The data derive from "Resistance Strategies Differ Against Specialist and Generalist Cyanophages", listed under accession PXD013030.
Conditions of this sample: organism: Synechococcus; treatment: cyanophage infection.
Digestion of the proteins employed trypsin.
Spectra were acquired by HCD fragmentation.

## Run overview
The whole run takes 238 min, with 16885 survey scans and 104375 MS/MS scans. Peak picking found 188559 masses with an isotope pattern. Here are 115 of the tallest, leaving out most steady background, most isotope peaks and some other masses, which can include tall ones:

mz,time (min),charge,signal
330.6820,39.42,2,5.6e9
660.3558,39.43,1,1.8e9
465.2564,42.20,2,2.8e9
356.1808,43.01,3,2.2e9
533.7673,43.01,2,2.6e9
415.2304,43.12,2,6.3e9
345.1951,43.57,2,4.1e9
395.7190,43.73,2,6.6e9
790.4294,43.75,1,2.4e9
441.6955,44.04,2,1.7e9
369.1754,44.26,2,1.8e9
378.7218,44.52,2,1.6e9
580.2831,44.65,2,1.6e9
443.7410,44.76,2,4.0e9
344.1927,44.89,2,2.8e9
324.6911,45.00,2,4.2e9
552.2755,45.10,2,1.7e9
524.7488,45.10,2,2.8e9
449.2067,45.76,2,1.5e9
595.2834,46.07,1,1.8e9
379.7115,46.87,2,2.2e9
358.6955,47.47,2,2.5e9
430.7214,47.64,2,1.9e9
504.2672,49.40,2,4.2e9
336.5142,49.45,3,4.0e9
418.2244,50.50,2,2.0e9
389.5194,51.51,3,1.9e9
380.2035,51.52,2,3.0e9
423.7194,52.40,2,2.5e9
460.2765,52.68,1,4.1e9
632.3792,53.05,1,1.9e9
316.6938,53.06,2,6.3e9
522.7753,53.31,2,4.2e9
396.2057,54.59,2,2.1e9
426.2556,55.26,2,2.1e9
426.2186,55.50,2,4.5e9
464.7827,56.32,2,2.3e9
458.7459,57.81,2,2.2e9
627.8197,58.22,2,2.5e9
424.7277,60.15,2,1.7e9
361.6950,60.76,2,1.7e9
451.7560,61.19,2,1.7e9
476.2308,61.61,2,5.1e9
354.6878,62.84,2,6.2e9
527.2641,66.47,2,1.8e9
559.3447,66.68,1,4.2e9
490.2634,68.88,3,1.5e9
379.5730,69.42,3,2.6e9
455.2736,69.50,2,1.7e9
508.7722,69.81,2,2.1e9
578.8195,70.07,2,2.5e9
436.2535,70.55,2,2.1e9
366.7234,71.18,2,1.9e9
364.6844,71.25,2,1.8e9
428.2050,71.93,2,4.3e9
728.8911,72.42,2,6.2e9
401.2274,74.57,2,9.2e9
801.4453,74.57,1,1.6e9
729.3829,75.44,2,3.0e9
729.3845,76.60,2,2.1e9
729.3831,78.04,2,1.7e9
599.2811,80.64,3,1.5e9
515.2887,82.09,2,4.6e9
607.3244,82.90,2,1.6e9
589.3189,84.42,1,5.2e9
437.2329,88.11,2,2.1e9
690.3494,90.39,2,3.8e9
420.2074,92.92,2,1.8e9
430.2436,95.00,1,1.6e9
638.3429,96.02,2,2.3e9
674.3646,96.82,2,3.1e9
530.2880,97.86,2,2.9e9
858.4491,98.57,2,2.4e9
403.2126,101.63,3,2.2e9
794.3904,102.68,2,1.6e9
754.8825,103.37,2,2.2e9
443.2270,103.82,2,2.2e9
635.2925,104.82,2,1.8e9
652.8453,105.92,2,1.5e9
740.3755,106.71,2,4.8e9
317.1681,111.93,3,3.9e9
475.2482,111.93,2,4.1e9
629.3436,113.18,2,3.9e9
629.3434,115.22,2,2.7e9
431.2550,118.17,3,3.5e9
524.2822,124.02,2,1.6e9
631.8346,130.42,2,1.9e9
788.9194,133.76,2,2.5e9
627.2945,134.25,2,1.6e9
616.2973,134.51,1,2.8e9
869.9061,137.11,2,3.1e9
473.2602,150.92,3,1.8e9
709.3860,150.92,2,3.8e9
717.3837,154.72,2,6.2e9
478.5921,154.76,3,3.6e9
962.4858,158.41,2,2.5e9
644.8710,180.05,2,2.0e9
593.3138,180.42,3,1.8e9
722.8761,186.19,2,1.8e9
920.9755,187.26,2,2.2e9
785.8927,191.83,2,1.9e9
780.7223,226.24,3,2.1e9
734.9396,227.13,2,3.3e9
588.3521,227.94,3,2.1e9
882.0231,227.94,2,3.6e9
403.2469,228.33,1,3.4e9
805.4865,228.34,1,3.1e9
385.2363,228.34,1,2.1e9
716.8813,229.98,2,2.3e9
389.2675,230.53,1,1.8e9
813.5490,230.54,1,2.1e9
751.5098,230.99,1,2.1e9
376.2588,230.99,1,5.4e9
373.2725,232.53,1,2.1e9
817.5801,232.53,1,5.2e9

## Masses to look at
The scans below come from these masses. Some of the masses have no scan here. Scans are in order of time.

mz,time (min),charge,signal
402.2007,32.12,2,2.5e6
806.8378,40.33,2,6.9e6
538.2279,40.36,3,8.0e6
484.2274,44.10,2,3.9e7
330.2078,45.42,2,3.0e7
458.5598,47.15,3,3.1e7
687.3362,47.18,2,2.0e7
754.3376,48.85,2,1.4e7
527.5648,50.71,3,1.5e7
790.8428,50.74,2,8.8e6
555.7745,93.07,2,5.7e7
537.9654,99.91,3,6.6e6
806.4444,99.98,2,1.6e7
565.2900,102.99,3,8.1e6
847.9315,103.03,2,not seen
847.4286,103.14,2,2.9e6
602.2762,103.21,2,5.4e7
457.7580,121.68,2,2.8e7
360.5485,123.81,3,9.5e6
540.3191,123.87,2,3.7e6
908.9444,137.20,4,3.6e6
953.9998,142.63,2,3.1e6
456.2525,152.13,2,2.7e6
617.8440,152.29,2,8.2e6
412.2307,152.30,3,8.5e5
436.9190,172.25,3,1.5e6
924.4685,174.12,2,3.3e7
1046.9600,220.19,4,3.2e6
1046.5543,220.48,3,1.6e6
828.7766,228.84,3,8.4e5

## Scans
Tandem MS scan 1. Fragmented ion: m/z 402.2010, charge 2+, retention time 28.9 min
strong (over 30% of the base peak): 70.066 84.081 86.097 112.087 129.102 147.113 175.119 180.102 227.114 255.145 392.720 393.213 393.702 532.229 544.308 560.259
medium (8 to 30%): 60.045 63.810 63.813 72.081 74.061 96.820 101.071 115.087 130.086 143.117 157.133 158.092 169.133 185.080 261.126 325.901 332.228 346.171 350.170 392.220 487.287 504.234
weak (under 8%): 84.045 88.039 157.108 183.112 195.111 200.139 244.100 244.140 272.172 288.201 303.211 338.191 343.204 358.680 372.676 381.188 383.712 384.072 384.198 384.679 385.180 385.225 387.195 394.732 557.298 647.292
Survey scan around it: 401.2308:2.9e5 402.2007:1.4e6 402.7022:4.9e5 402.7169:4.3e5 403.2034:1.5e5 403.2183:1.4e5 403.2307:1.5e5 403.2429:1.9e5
Peak identities: {"60.05": "a1", "70.07": "imm. P", "112.09": "imm. R-NH3", "157.11": "y1-H2O", "158.09": "y1-NH3", "175.12": "y1", "227.11": "b2-NH3", "244.14": "b2", "255.15": "y2-NH3", "272.17": "y2", "343.20": "y3", "350.17": "y6-NH3 2+", "504.23": "a5", "532.23": "b5", "560.26": "y5"}
Interpretation: SRGC(cam)APR
ID confidence: 99%
Other contenders: none

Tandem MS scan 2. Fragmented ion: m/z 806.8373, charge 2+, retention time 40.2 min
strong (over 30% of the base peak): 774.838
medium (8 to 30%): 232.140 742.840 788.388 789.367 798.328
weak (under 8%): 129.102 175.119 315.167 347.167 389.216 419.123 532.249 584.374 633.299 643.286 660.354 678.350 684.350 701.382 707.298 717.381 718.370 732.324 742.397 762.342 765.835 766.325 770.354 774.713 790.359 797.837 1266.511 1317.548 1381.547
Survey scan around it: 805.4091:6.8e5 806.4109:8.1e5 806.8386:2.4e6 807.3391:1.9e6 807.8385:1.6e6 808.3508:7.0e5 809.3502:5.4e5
Peak identities: {"175.12": "y1", "232.14": "y2", "315.17": "b3", "347.17": "y3", "532.25": "y5", "633.30": "y6", "762.34": "y7", "774.84": "parent-CH4SO 2+", "797.84": "parent-H2O 2+", "798.33": "parent-NH3 2+", "1266.51": "b11", "1317.55": "b12-CH4SO", "1381.55": "b12"}
Interpretation: KGEM(ox)QNM(ox)ETGQDGR
ID confidence: 99%
Other contenders: none

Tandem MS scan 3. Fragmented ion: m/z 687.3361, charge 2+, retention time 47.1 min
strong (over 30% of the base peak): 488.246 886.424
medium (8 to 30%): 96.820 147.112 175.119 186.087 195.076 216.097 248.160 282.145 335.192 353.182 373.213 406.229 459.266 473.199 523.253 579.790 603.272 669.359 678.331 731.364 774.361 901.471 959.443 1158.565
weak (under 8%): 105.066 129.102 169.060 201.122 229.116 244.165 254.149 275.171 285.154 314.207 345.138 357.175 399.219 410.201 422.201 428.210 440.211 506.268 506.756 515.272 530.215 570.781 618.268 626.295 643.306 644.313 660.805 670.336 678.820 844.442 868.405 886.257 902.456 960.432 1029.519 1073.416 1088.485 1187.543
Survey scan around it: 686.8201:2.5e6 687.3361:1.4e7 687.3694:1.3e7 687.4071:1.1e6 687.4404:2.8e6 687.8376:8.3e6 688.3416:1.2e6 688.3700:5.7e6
Peak identities: {"175.12": "y1", "186.09": "int(QG)", "216.10": "b2", "345.14": "b3", "428.21": "int(EQGL)", "473.20": "b4", "488.25": "y4", "506.27": "y9-H2O 2+", "506.76": "y9-NH3 2+", "515.27": "y9 2+", "530.22": "b5", "570.78": "y10-H2O 2+", "579.79": "y10 2+", "603.27": "y5", "643.31": "b6", "678.33": "parent-H2O 2+", "678.82": "parent-NH3 2+", "731.36": "y6", "844.44": "y7", "868.41": "b8-H2O", "886.42": "b8", "901.47": "y8", "1029.52": "y9", "1158.57": "y10"}
Interpretation: SQEQGLKDPSER
ID confidence: 99%
Other contenders: none

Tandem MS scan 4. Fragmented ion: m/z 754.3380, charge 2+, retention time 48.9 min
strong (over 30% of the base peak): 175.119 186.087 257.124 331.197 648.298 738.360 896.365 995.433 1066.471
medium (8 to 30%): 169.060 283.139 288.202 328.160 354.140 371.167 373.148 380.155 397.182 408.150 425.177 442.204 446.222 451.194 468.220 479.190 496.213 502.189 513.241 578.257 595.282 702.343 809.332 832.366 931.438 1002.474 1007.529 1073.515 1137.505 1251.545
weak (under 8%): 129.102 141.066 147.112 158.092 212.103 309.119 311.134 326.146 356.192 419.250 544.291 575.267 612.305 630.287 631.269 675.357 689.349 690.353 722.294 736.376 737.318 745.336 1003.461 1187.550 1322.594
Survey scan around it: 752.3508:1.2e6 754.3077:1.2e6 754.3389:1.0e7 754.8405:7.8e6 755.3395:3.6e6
Peak identities: {"129.10": "y1-H2O", "147.11": "y1", "158.09": "a2", "169.06": "b2-NH3", "186.09": "b2", "257.12": "b3", "328.16": "int(ANAA)", "331.20": "y3", "354.14": "b4-NH3", "356.19": "int(NAAV)", "371.17": "b4", "425.18": "b5-NH3", "442.20": "b5", "446.22": "y4", "496.21": "b6-NH3", "513.24": "b6", "575.27": "y5", "595.28": "b7-NH3", "612.31": "b7", "722.29": "y6", "745.34": "parent-H2O 2+", "809.33": "y7", "832.37": "y8-CH4SO", "896.37": "y8", "931.44": "y9-CH4SO", "995.43": "y9", "1002.47": "y10-CH4SO", "1066.47": "y10", "1073.52": "y11-CH4SO", "1137.51": "y11", "1187.55": "y12-CH4SO", "1251.55": "y12", "1322.59": "y13"}
Interpretation: ANANAAVSSM(ox)EDPSK
ID confidence: 99%
Other contenders: none

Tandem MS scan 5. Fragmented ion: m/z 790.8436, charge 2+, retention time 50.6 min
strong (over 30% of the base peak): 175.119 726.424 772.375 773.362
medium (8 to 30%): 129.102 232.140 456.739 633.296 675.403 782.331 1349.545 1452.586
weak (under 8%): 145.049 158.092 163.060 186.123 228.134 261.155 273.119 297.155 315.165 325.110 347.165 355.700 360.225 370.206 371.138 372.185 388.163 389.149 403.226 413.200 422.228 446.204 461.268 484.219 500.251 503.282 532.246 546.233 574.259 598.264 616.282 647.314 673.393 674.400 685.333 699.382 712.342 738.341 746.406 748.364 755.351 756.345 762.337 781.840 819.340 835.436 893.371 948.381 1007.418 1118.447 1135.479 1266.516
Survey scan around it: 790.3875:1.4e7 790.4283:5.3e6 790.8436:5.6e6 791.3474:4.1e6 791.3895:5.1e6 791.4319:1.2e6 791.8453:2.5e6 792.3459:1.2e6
Relative to scan 2, the neutral mass is about 31.99 Da lighter. Shared peaks include scan 2's b3, y1, y2, y3, y5, y6 and y7. Shifted by that mass: that scan's b12 to 1349.55.
Peak identities: {"158.09": "y1-NH3", "175.12": "y1", "186.12": "b2", "232.14": "y2", "297.16": "b3-H2O", "315.17": "b3", "347.17": "y3", "371.14": "int(EMQ-H2O)", "389.15": "int(EMQ)", "446.20": "b4", "532.25": "y5", "574.26": "b5", "633.30": "y6", "762.34": "y7", "781.84": "parent-H2O 2+", "782.33": "parent-NH3 2+", "819.34": "b7", "893.37": "y8", "948.38": "b8", "1007.42": "y9", "1118.45": "y10-NH3", "1135.48": "y10", "1266.52": "y11", "1349.55": "b12", "1452.59": "y13"}
Interpretation: KGEMQNMETGQDGR
ID confidence: 99%
Other contenders: none

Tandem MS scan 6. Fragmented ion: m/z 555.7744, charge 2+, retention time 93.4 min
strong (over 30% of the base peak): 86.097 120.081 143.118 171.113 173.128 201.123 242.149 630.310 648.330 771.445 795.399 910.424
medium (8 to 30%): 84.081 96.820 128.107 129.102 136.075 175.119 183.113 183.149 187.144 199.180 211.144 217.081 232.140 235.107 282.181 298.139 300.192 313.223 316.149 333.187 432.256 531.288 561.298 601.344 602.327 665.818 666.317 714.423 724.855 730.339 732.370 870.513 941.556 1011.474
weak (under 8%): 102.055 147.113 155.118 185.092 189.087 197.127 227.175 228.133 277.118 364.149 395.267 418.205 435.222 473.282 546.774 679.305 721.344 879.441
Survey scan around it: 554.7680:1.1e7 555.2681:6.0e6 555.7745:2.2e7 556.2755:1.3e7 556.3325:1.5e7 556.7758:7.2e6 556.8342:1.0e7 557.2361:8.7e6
Peak identities: {"102.06": "imm. E", "120.08": "imm. F", "173.13": "a2", "175.12": "y1", "183.11": "b2-H2O", "189.09": "int(TD-CO)", "201.12": "b2", "217.08": "int(TD)", "232.14": "y2", "235.11": "int(FS)", "298.14": "b3-H2O", "316.15": "b3", "333.19": "y3", "364.15": "int(TDF)", "432.26": "y4", "546.77": "parent-H2O 2+", "561.30": "y5", "648.33": "y6", "795.40": "y7", "910.42": "y8", "1011.47": "y9"}
Interpretation: VTDFSEVTGR
ID confidence: 99%
Other contenders: none

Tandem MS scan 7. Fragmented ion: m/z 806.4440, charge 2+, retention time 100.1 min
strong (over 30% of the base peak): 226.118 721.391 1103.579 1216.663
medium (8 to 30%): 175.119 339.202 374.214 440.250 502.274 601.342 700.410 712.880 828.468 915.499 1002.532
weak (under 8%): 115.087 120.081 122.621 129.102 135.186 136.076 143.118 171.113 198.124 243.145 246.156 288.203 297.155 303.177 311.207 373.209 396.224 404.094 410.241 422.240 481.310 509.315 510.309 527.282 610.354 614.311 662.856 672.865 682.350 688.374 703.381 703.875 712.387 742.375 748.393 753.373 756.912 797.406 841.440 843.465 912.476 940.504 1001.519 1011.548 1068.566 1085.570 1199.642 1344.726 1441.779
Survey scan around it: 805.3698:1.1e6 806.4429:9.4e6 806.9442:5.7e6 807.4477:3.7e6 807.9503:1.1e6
Peak identities: {"143.12": "a2", "171.11": "b2", "175.12": "y1", "198.12": "int(PQ-CO)", "226.12": "int(PQ)", "246.16": "y2", "297.16": "int(APQ)", "303.18": "y3", "339.20": "int(PQI)", "374.21": "y4", "396.22": "b4", "410.24": "int(APQI)", "440.25": "int(PQIT)", "502.27": "y5", "527.28": "int(PQITS)", "601.34": "y6", "610.35": "b6", "614.31": "int(PQITSS)", "672.87": "y13 2+", "700.41": "y7", "712.39": "y14-H2O 2+", "712.88": "y14-NH3 2+", "721.39": "y14 2+", "748.39": "y15-NH3 2+", "756.91": "y15 2+", "828.47": "y8", "912.48": "b9", "915.50": "y9", "1002.53": "y10", "1011.55": "b10", "1085.57": "y11-H2O", "1103.58": "y11", "1199.64": "y12-NH3", "1216.66": "y12", "1344.73": "y13", "1441.78": "y14"}
Interpretation: VAPQITSSQVVQAGAR
ID confidence: 99%
Other contenders: none

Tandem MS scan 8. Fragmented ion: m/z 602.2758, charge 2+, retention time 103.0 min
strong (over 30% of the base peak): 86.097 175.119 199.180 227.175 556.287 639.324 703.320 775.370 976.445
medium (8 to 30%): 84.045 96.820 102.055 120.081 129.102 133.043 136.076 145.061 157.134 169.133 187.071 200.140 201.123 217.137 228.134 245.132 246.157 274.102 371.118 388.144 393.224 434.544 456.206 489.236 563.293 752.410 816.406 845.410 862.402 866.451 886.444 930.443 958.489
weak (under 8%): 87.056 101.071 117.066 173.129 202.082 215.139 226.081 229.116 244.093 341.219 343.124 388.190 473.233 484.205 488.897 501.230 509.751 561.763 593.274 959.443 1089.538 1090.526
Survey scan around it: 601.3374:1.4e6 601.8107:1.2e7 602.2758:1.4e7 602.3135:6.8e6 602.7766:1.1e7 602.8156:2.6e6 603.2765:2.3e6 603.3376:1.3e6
Peak identities: {"84.05": "imm. E-H2O", "86.10": "imm. L/I", "87.06": "imm. N", "102.06": "imm. E", "117.07": "a2", "120.08": "imm. F", "136.08": "imm. Y", "145.06": "b2", "175.12": "y1", "187.07": "int(GE)", "200.14": "int(NI-CO)", "226.08": "int(EN-H2O)", "228.13": "int(NI)", "244.09": "int(EN)", "246.16": "y2", "274.10": "b3", "371.12": "b4-NH3", "388.14": "b4", "393.22": "y3", "473.23": "a5", "484.21": "b5-NH3", "501.23": "b5", "556.29": "y4", "593.27": "parent-H2O 2+", "639.32": "y5-CH4SO", "703.32": "y5", "752.41": "y6-CH4SO", "816.41": "y6", "866.45": "y7-CH4SO", "930.44": "y7"}
Interpretation: SGENIM(ox)YFAR
ID confidence: 99%
Other contenders: none

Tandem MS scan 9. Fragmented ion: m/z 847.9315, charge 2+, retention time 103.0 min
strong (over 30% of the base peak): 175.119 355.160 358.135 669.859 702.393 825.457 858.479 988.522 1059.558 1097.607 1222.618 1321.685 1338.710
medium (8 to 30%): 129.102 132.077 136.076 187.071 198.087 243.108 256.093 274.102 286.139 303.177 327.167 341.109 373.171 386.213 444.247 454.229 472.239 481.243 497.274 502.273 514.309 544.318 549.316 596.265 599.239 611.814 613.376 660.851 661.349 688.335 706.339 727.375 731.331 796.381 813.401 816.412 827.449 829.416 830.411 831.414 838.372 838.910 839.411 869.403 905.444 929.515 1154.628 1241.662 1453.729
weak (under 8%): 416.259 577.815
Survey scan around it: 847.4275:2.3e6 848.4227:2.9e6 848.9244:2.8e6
Peak identities: {"136.08": "imm. Y", "175.12": "y1", "187.07": "b2", "256.09": "b3-H2O", "274.10": "b3", "355.16": "b4-H2O", "373.17": "b4", "386.21": "y3", "444.25": "a5", "454.23": "b5-H2O", "472.24": "b5", "514.31": "y4", "611.81": "y10 2+", "613.38": "y5", "661.35": "y11 2+", "688.34": "b7-H2O", "706.34": "b7", "825.46": "y7", "838.91": "parent-NH3 2+", "839.41": "parent-NH3 2+ isotope", "869.40": "b8", "988.52": "y8", "1059.56": "y9", "1222.62": "y10", "1321.69": "y11"}
Interpretation: GESVVYAYPDVKPNR selected as M+1
ID confidence: 99%
Other contenders: none

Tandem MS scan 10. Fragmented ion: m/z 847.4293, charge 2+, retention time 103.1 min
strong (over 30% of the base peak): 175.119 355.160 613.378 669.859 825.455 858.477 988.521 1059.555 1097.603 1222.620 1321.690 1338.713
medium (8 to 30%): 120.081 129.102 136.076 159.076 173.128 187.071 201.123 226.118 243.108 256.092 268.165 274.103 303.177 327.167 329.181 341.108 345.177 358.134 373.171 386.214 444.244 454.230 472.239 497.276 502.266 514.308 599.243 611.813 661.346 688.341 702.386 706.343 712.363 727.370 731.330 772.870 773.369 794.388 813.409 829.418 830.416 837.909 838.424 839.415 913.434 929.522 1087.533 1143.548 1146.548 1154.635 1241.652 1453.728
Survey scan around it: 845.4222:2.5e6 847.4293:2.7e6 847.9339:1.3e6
Peak identities: {"136.08": "imm. Y", "159.08": "a2", "175.12": "y1", "187.07": "b2", "256.09": "b3-H2O", "274.10": "b3", "345.18": "a4", "355.16": "b4-H2O", "373.17": "b4", "386.21": "y3", "444.24": "a5", "454.23": "b5-H2O", "472.24": "b5", "514.31": "y4", "611.81": "y10 2+", "613.38": "y5", "661.35": "y11 2+", "706.34": "b7", "825.46": "y7", "838.42": "parent-H2O 2+", "988.52": "y8", "1059.56": "y9", "1222.62": "y10", "1321.69": "y11"}
Interpretation: GESVVYAYPDVKPNR
ID confidence: 99%
Other contenders: none

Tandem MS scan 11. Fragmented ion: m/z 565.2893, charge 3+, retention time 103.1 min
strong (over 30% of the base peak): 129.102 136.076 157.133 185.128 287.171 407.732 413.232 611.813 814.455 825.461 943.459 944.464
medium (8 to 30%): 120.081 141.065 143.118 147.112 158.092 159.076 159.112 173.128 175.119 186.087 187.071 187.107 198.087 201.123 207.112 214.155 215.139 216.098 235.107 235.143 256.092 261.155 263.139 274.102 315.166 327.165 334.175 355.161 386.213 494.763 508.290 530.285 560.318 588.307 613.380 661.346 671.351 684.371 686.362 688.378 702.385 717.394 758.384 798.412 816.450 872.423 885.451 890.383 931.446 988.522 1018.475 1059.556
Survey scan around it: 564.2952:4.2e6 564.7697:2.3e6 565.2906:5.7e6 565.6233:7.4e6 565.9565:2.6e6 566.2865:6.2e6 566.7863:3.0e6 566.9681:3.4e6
Same neutral mass as scan 10, in a different charge state and at about the same time. Shared peaks include scan 10's y1, y3, y5, y7, y8, y9, y10 2+ and y11 2+.
Peak identities: {"136.08": "imm. Y", "158.09": "y1-NH3", "159.08": "a2", "175.12": "y1", "187.07": "b2", "256.09": "b3-H2O", "274.10": "b3", "334.18": "int(VYA)", "355.16": "b4-H2O", "386.21": "y3", "413.23": "y7 2+", "494.76": "y8 2+", "530.29": "y9 2+", "611.81": "y10 2+", "613.38": "y5", "661.35": "y11 2+", "825.46": "y7", "988.52": "y8", "1059.56": "y9"}
Interpretation: GESVVYAYPDVKPNR
ID confidence: 99%
Other contenders: none

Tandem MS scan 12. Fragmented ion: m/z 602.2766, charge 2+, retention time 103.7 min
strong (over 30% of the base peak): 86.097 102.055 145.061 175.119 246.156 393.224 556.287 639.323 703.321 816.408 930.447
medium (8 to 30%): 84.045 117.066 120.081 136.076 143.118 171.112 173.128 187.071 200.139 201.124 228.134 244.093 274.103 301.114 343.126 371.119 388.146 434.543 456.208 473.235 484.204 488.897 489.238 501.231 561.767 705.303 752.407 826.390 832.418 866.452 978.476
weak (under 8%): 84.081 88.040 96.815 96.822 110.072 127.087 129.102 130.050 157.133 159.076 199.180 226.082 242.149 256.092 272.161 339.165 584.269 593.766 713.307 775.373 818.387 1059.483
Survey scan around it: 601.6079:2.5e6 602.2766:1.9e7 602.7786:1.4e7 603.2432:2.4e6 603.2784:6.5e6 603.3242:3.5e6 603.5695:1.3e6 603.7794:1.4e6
The same precursor as scan 8. The peaks in common include that scan's b5, y1, y2, y3, y4, y5, y6 and y7.
Peak identities: {"84.05": "imm. E-H2O", "86.10": "imm. L/I", "102.06": "imm. E", "117.07": "a2", "120.08": "imm. F", "136.08": "imm. Y", "145.06": "b2", "159.08": "int(GE-CO)", "175.12": "y1", "187.07": "int(GE)", "200.14": "int(NI-CO)", "226.08": "int(EN-H2O)", "228.13": "int(NI)", "244.09": "int(EN)", "246.16": "y2", "256.09": "b3-H2O", "274.10": "b3", "301.11": "int(GEN)", "371.12": "b4-NH3", "388.15": "b4", "393.22": "y3", "473.24": "a5", "484.20": "b5-NH3", "501.23": "b5", "556.29": "y4", "584.27": "b6-CH4SO", "593.77": "parent-NH3 2+", "639.32": "y5-CH4SO", "703.32": "y5", "752.41": "y6-CH4SO", "816.41": "y6", "866.45": "y7-CH4SO", "930.45": "y7", "1059.48": "y8"}
Interpretation: SGENIM(ox)YFAR
ID confidence: 99%
Other contenders: none

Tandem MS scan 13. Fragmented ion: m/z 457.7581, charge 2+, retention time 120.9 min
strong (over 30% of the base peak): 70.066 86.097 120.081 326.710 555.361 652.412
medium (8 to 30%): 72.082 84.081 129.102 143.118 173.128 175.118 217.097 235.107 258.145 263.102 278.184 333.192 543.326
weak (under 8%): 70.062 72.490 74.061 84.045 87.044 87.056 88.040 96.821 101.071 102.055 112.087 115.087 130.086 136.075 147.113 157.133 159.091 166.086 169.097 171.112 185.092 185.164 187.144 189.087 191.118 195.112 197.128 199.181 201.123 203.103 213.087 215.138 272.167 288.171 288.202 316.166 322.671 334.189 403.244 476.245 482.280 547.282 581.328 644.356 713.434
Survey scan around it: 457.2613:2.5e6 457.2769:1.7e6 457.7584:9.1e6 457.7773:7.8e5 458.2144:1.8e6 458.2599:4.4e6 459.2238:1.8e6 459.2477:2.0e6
Peak identities: {"70.07": "imm. P", "72.08": "imm. V", "86.10": "imm. L/I", "88.04": "imm. D", "112.09": "imm. R-NH3", "120.08": "imm. F", "143.12": "int(AV-CO)", "169.10": "int(PA)", "171.11": "int(AV)", "175.12": "y1", "185.09": "int(DP-CO)", "195.11": "int(PP)", "213.09": "int(DP)", "235.11": "a2", "263.10": "b2", "278.18": "y5 2+", "288.20": "y2", "326.71": "y6 2+", "555.36": "y5", "652.41": "y6"}
Interpretation: FDPPAVLR
ID confidence: 80%
Other contenders: none

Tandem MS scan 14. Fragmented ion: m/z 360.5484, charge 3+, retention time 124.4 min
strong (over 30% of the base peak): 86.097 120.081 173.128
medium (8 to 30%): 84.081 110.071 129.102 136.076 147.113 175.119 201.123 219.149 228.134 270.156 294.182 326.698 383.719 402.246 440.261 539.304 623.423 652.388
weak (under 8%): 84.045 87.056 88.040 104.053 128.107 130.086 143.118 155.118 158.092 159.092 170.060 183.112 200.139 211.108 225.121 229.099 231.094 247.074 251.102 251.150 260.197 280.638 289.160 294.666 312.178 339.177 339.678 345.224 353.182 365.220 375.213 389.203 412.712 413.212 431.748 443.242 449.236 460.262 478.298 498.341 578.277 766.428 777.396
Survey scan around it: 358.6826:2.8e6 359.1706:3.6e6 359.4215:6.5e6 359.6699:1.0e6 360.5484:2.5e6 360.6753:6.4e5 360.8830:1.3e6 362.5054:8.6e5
Peak identities: {"86.10": "imm. L/I", "87.06": "imm. N", "110.07": "imm. H", "158.09": "y1-NH3", "173.13": "a2", "175.12": "y1", "183.11": "b2-H2O", "200.14": "int(LN-CO)", "201.12": "b2", "228.13": "int(LN)", "251.15": "int(LH)", "270.16": "y4 2+", "289.16": "y2", "326.70": "y5 2+", "383.72": "y6 2+", "402.25": "y3", "431.75": "y7-NH3 2+", "440.26": "y7 2+", "539.30": "y4", "652.39": "y5", "766.43": "y6"}
Interpretation: SILNLHLNR
ID confidence: 99%
Other contenders: none

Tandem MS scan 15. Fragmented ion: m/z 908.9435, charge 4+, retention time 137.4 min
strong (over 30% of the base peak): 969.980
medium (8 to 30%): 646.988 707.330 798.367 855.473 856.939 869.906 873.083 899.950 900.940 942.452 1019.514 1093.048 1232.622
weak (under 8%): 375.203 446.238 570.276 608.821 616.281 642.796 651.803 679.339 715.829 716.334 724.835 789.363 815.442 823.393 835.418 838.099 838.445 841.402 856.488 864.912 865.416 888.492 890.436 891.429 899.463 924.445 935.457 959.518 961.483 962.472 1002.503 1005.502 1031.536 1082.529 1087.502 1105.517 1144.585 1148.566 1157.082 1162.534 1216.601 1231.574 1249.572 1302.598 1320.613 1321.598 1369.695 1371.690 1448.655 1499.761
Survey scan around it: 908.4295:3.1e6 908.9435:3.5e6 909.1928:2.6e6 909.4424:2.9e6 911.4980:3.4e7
Peak identities: {"375.20": "int(QFV)", "446.24": "int(AQFV)", "570.28": "int(PITEE)", "616.28": "b12-H2O 2+", "646.99": "y18 3+", "651.80": "b13-H2O 2+", "707.33": "int(PITEEH)", "715.83": "b14-H2O 2+", "716.33": "b14-H2O 2+ isotope", "724.84": "b14 2+", "789.36": "b15-H2O 2+", "798.37": "b15 2+", "823.39": "b8-H2O", "841.40": "b8", "864.91": "y16 2+", "865.42": "y16 2+ isotope", "890.44": "y9-H2O", "891.43": "y9-NH3", "924.45": "b9-H2O", "942.45": "b9", "969.98": "y18 2+", "1019.51": "y19 2+", "1087.50": "b10-H2O", "1093.05": "y20 2+", "1105.52": "b10", "1148.57": "y21-NH3 2+", "1157.08": "y21 2+", "1162.53": "b11", "1232.62": "y12", "1249.57": "b12", "1302.60": "b13-H2O", "1320.61": "b13", "1369.70": "y13", "1448.66": "b14"}
Interpretation: VVHTSTSETYGSAQFVPITEEHPQVGQSPYAASK
ID confidence: 90%
Other contenders: none

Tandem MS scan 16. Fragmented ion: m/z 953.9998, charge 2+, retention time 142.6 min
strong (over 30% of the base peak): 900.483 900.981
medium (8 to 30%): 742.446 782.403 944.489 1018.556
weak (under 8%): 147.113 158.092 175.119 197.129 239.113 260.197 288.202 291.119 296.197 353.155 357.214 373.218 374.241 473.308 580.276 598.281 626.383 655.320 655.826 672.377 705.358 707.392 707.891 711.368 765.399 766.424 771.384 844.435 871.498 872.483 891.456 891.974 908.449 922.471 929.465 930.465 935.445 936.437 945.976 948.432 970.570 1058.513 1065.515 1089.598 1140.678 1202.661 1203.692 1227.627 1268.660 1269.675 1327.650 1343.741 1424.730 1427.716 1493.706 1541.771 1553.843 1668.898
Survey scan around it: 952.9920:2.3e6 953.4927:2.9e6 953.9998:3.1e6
Peak identities: {"158.09": "y1-NH3", "175.12": "y1", "239.11": "b2", "353.16": "b3", "936.44": "b9", "944.49": "parent-H2O 2+", "970.57": "y10", "1140.68": "y12", "1553.84": "y16"}
Interpretation: HTNPC(cam)GVAVGPVVASALTR selected as M+1
ID confidence: 60%
Other contenders: none

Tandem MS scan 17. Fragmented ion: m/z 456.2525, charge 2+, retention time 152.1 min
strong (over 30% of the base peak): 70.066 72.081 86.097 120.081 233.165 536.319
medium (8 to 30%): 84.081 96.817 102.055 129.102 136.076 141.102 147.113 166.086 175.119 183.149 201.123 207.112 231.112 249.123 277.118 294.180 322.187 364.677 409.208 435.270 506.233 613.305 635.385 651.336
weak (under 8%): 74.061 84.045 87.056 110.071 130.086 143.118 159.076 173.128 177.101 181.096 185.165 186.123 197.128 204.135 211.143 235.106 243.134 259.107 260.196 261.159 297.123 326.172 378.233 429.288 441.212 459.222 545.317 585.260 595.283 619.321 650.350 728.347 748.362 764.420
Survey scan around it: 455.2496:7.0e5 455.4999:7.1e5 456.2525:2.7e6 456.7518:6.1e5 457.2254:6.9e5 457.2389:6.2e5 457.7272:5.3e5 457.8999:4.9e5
Peak identities: {"72.08": "imm. V", "74.06": "imm. T", "84.05": "imm. E-H2O", "86.10": "imm. L/I", "102.06": "a1", "120.08": "imm. F", "173.13": "int(VT-CO)", "175.12": "y1", "201.12": "int(VT)", "233.17": "int(LF-CO)", "249.12": "a2", "259.11": "b2-H2O", "261.16": "int(LF)", "277.12": "b2", "322.19": "y2", "435.27": "y3", "459.22": "b4-H2O", "536.32": "y4", "635.39": "y5"}
Interpretation: EFVTLFR
ID confidence: 98%
Other contenders: none

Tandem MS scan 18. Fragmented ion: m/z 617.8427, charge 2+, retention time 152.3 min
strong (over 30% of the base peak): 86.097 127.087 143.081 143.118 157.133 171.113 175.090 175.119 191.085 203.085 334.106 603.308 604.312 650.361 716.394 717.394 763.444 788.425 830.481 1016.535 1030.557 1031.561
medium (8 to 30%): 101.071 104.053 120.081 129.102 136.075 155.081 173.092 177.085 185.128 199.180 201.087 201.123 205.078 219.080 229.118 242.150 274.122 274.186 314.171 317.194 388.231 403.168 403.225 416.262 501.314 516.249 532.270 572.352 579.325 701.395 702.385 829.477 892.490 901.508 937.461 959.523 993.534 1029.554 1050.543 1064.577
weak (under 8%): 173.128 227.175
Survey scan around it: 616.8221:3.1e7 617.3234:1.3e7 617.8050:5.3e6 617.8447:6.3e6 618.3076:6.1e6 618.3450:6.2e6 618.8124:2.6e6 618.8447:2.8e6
Peak identities: {"86.10": "imm. L/I", "136.08": "imm. Y", "143.12": "a2", "171.11": "b2", "175.12": "y1", "242.15": "b3", "314.17": "int(ELA)", "416.26": "y4", "579.33": "y5", "650.36": "y6", "763.44": "y7", "892.49": "y8", "993.53": "y9", "1064.58": "y10"}
Interpretation: GLATELAYGAIR
ID confidence: 99%
Other contenders: none
Apparently also in the isolation window: AMAELIAEEVR (2+, m/z 616.32): b2 203.09, b3 274.12, y2 274.19, b4 403.17, b5 516.25, y4 532.27, y5 603.31, y6 716.39, y7 829.48, y9 1029.55

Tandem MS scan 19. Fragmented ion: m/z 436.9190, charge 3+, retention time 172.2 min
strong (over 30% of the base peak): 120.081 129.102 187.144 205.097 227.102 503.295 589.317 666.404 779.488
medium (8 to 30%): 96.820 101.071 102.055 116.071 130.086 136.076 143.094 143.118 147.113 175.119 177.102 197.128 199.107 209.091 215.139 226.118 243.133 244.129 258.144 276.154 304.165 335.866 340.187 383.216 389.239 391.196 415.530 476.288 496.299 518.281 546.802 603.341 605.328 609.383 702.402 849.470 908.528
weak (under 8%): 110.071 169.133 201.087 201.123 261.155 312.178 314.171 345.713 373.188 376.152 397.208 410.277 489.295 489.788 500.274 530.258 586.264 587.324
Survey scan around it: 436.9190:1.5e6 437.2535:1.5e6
Peak identities: {"102.06": "imm. E", "110.07": "imm. H", "120.08": "imm. F", "175.12": "y1", "177.10": "a2", "205.10": "b2", "304.17": "b3", "312.18": "y2", "335.87": "y9 3+", "340.19": "int(PEI)", "383.22": "y3", "397.21": "int(PEIG)", "496.30": "y4", "503.30": "y9 2+", "530.26": "b5", "609.38": "y5", "666.40": "y6", "779.49": "y7", "908.53": "y8"}
Interpretation: FGVPEIGLLAHR
ID confidence: 99%
Other contenders: none

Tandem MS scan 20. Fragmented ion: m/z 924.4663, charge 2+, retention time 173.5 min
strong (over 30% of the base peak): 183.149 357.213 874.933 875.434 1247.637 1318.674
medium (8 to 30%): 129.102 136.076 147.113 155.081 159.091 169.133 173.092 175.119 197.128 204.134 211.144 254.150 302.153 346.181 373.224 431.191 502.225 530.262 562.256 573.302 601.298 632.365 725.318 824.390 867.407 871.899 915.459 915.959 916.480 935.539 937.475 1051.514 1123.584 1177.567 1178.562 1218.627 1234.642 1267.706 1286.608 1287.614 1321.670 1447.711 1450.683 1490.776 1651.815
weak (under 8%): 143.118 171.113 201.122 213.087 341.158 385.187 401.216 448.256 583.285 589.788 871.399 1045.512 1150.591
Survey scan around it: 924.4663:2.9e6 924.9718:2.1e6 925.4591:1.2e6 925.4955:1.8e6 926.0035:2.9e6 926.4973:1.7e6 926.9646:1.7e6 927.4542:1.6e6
Peak identities: {"136.08": "imm. Y", "155.08": "int(PG)", "169.13": "a2", "175.12": "y1", "197.13": "b2", "254.15": "b3", "346.18": "y3", "373.22": "a4", "401.22": "b4", "431.19": "int(PGFE)", "502.23": "int(PGFEA)", "530.26": "b5", "562.26": "y5", "573.30": "a6", "583.29": "b6-H2O", "601.30": "b6", "725.32": "y6", "824.39": "y7", "874.93": "y16 2+", "875.43": "y16 2+ isotope", "915.46": "parent-H2O 2+", "915.96": "parent-NH3 2+", "937.48": "y8", "1051.51": "y9", "1150.59": "y10", "1247.64": "y11", "1318.67": "y12", "1447.71": "y13", "1651.82": "y15"}
Interpretation: VPGFEAPVNLVYSEGNR
ID confidence: 99%
Other contenders: none

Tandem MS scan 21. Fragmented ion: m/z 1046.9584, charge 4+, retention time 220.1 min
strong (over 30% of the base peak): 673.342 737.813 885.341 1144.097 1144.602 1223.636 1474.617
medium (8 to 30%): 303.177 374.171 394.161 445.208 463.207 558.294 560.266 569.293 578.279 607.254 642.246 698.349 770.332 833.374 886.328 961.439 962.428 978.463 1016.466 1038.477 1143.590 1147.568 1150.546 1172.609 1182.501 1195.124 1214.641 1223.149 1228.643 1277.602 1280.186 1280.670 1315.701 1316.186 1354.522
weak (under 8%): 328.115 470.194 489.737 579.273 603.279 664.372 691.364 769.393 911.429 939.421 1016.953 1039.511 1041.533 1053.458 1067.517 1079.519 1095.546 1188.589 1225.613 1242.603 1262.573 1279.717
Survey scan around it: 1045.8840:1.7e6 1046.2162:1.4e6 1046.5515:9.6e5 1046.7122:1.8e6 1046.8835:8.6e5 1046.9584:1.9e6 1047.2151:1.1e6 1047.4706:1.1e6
Peak identities: {"303.18": "y3", "328.12": "int(DPD)", "374.17": "int(PFE)", "445.21": "int(PFEA)", "463.21": "y4", "558.29": "int(PFEAI)", "569.29": "int(PDSGIV)", "607.25": "b5", "673.34": "y6", "737.81": "y12 2+", "770.33": "b6", "833.37": "y7", "885.34": "b7", "961.44": "y8", "1016.47": "y17 2+", "1053.46": "b9", "1182.50": "b10", "1354.52": "b12", "1474.62": "y12"}
Interpretation: VC(cam)SM(ox)IYDPAEGDPDSGIVAGTPFEAIPDDWQC(cam)PIC(cam)GAR selected as M+2
ID confidence: 90%
Other contenders: none

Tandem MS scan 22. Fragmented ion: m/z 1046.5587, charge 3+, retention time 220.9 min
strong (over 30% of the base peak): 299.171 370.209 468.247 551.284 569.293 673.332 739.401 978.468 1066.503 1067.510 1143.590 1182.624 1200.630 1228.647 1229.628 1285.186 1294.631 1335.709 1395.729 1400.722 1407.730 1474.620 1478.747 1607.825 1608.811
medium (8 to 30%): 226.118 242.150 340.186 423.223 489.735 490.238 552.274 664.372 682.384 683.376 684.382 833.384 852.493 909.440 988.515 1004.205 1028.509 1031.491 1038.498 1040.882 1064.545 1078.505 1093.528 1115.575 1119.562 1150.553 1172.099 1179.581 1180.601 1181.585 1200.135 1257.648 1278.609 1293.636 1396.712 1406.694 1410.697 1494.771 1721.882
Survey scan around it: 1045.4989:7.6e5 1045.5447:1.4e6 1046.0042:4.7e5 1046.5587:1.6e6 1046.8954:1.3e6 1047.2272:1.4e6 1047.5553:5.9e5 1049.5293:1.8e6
Peak identities: {"226.12": "b2", "242.15": "int(GAI)", "340.19": "int(PLE)", "468.25": "b4", "551.28": "b5-H2O", "569.29": "b5", "664.37": "b6-H2O", "682.38": "b6", "739.40": "b7", "852.49": "b8", "1040.88": "parent-NH3 3+", "1064.55": "y21 2+", "1143.59": "y23 2+", "1180.60": "b23-NH3 2+", "1182.62": "y13", "1200.14": "y24 2+", "1200.63": "y24 2+ isotope", "1228.65": "y25 2+", "1285.19": "y26 2+", "1335.71": "y27 2+", "1395.73": "y15"}
Interpretation: (cam)-APLETLGLGTEYDILVNVHGGGLTGQSGAIK
ID confidence: 40%
Other contenders: none

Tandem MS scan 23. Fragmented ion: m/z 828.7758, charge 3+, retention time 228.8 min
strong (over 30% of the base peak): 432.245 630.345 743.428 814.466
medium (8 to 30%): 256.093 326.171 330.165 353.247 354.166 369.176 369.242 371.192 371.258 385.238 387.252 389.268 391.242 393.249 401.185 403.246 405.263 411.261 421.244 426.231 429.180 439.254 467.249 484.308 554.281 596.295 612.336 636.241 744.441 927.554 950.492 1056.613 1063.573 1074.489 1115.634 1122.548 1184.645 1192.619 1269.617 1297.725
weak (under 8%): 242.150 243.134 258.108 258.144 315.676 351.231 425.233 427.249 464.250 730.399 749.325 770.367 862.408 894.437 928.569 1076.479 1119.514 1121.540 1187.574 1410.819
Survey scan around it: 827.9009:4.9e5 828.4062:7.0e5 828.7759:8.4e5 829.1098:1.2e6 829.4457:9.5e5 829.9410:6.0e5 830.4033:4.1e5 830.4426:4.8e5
Peak identities: {"242.15": "int(LQ)", "243.13": "int(EL)", "258.11": "int(QE)", "258.14": "y5-H2O 2+", "315.68": "y6 2+", "326.17": "b3", "330.17": "int(TID)", "371.19": "int(LQE)", "411.26": "a4", "421.24": "b4-H2O", "432.25": "y4", "439.25": "b4", "554.28": "b5", "612.34": "y6-H2O", "630.35": "y6", "743.43": "y7", "814.47": "y8", "927.55": "y9", "1074.49": "b9", "1184.65": "y11", "1187.57": "b10", "1297.73": "y12", "1410.82": "y13"}
Interpretation: (pyro)-QLTIDC(cam)FNVLLQELAIPTPSTK
ID confidence: 99%
Other contenders: none

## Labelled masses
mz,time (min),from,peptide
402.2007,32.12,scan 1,SRGC(cam)APR
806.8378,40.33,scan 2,KGEM(ox)QNM(ox)ETGQDGR
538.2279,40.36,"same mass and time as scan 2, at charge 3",KGEM(ox)QNM(ox)ETGQDGR
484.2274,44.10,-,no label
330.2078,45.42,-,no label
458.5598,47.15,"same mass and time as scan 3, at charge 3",SQEQGLKDPSER
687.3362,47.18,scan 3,SQEQGLKDPSER
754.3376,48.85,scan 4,ANANAAVSSM(ox)EDPSK
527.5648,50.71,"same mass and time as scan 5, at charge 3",KGEMQNMETGQDGR
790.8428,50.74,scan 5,KGEMQNMETGQDGR
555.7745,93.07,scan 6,VTDFSEVTGR
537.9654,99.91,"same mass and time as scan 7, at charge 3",VAPQITSSQVVQAGAR
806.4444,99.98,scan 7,VAPQITSSQVVQAGAR
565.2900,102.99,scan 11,GESVVYAYPDVKPNR
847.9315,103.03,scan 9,GESVVYAYPDVKPNR selected as M+1
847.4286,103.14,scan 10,GESVVYAYPDVKPNR
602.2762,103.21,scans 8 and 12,SGENIM(ox)YFAR
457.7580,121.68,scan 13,FDPPAVLR (uncertain)
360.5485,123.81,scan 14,SILNLHLNR
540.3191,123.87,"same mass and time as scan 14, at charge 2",SILNLHLNR
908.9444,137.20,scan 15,VVHTSTSETYGSAQFVPITEEHPQVGQSPYAASK
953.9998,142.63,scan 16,HTNPC(cam)GVAVGPVVASALTR selected as M+1 (uncertain)
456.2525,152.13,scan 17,EFVTLFR
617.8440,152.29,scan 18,GLATELAYGAIR
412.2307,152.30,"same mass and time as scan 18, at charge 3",GLATELAYGAIR
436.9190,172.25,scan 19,FGVPEIGLLAHR
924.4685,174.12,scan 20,VPGFEAPVNLVYSEGNR
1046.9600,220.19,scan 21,VC(cam)SM(ox)IYDPAEGDPDSGIVAGTPFEAIPDDWQC(cam)PIC(cam)GAR selected as M+2
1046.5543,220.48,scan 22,(cam)-APLETLGLGTEYDILVNVHGGGLTGQSGAIK (only a guess)
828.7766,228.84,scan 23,(pyro)-QLTIDC(cam)FNVLLQELAIPTPSTK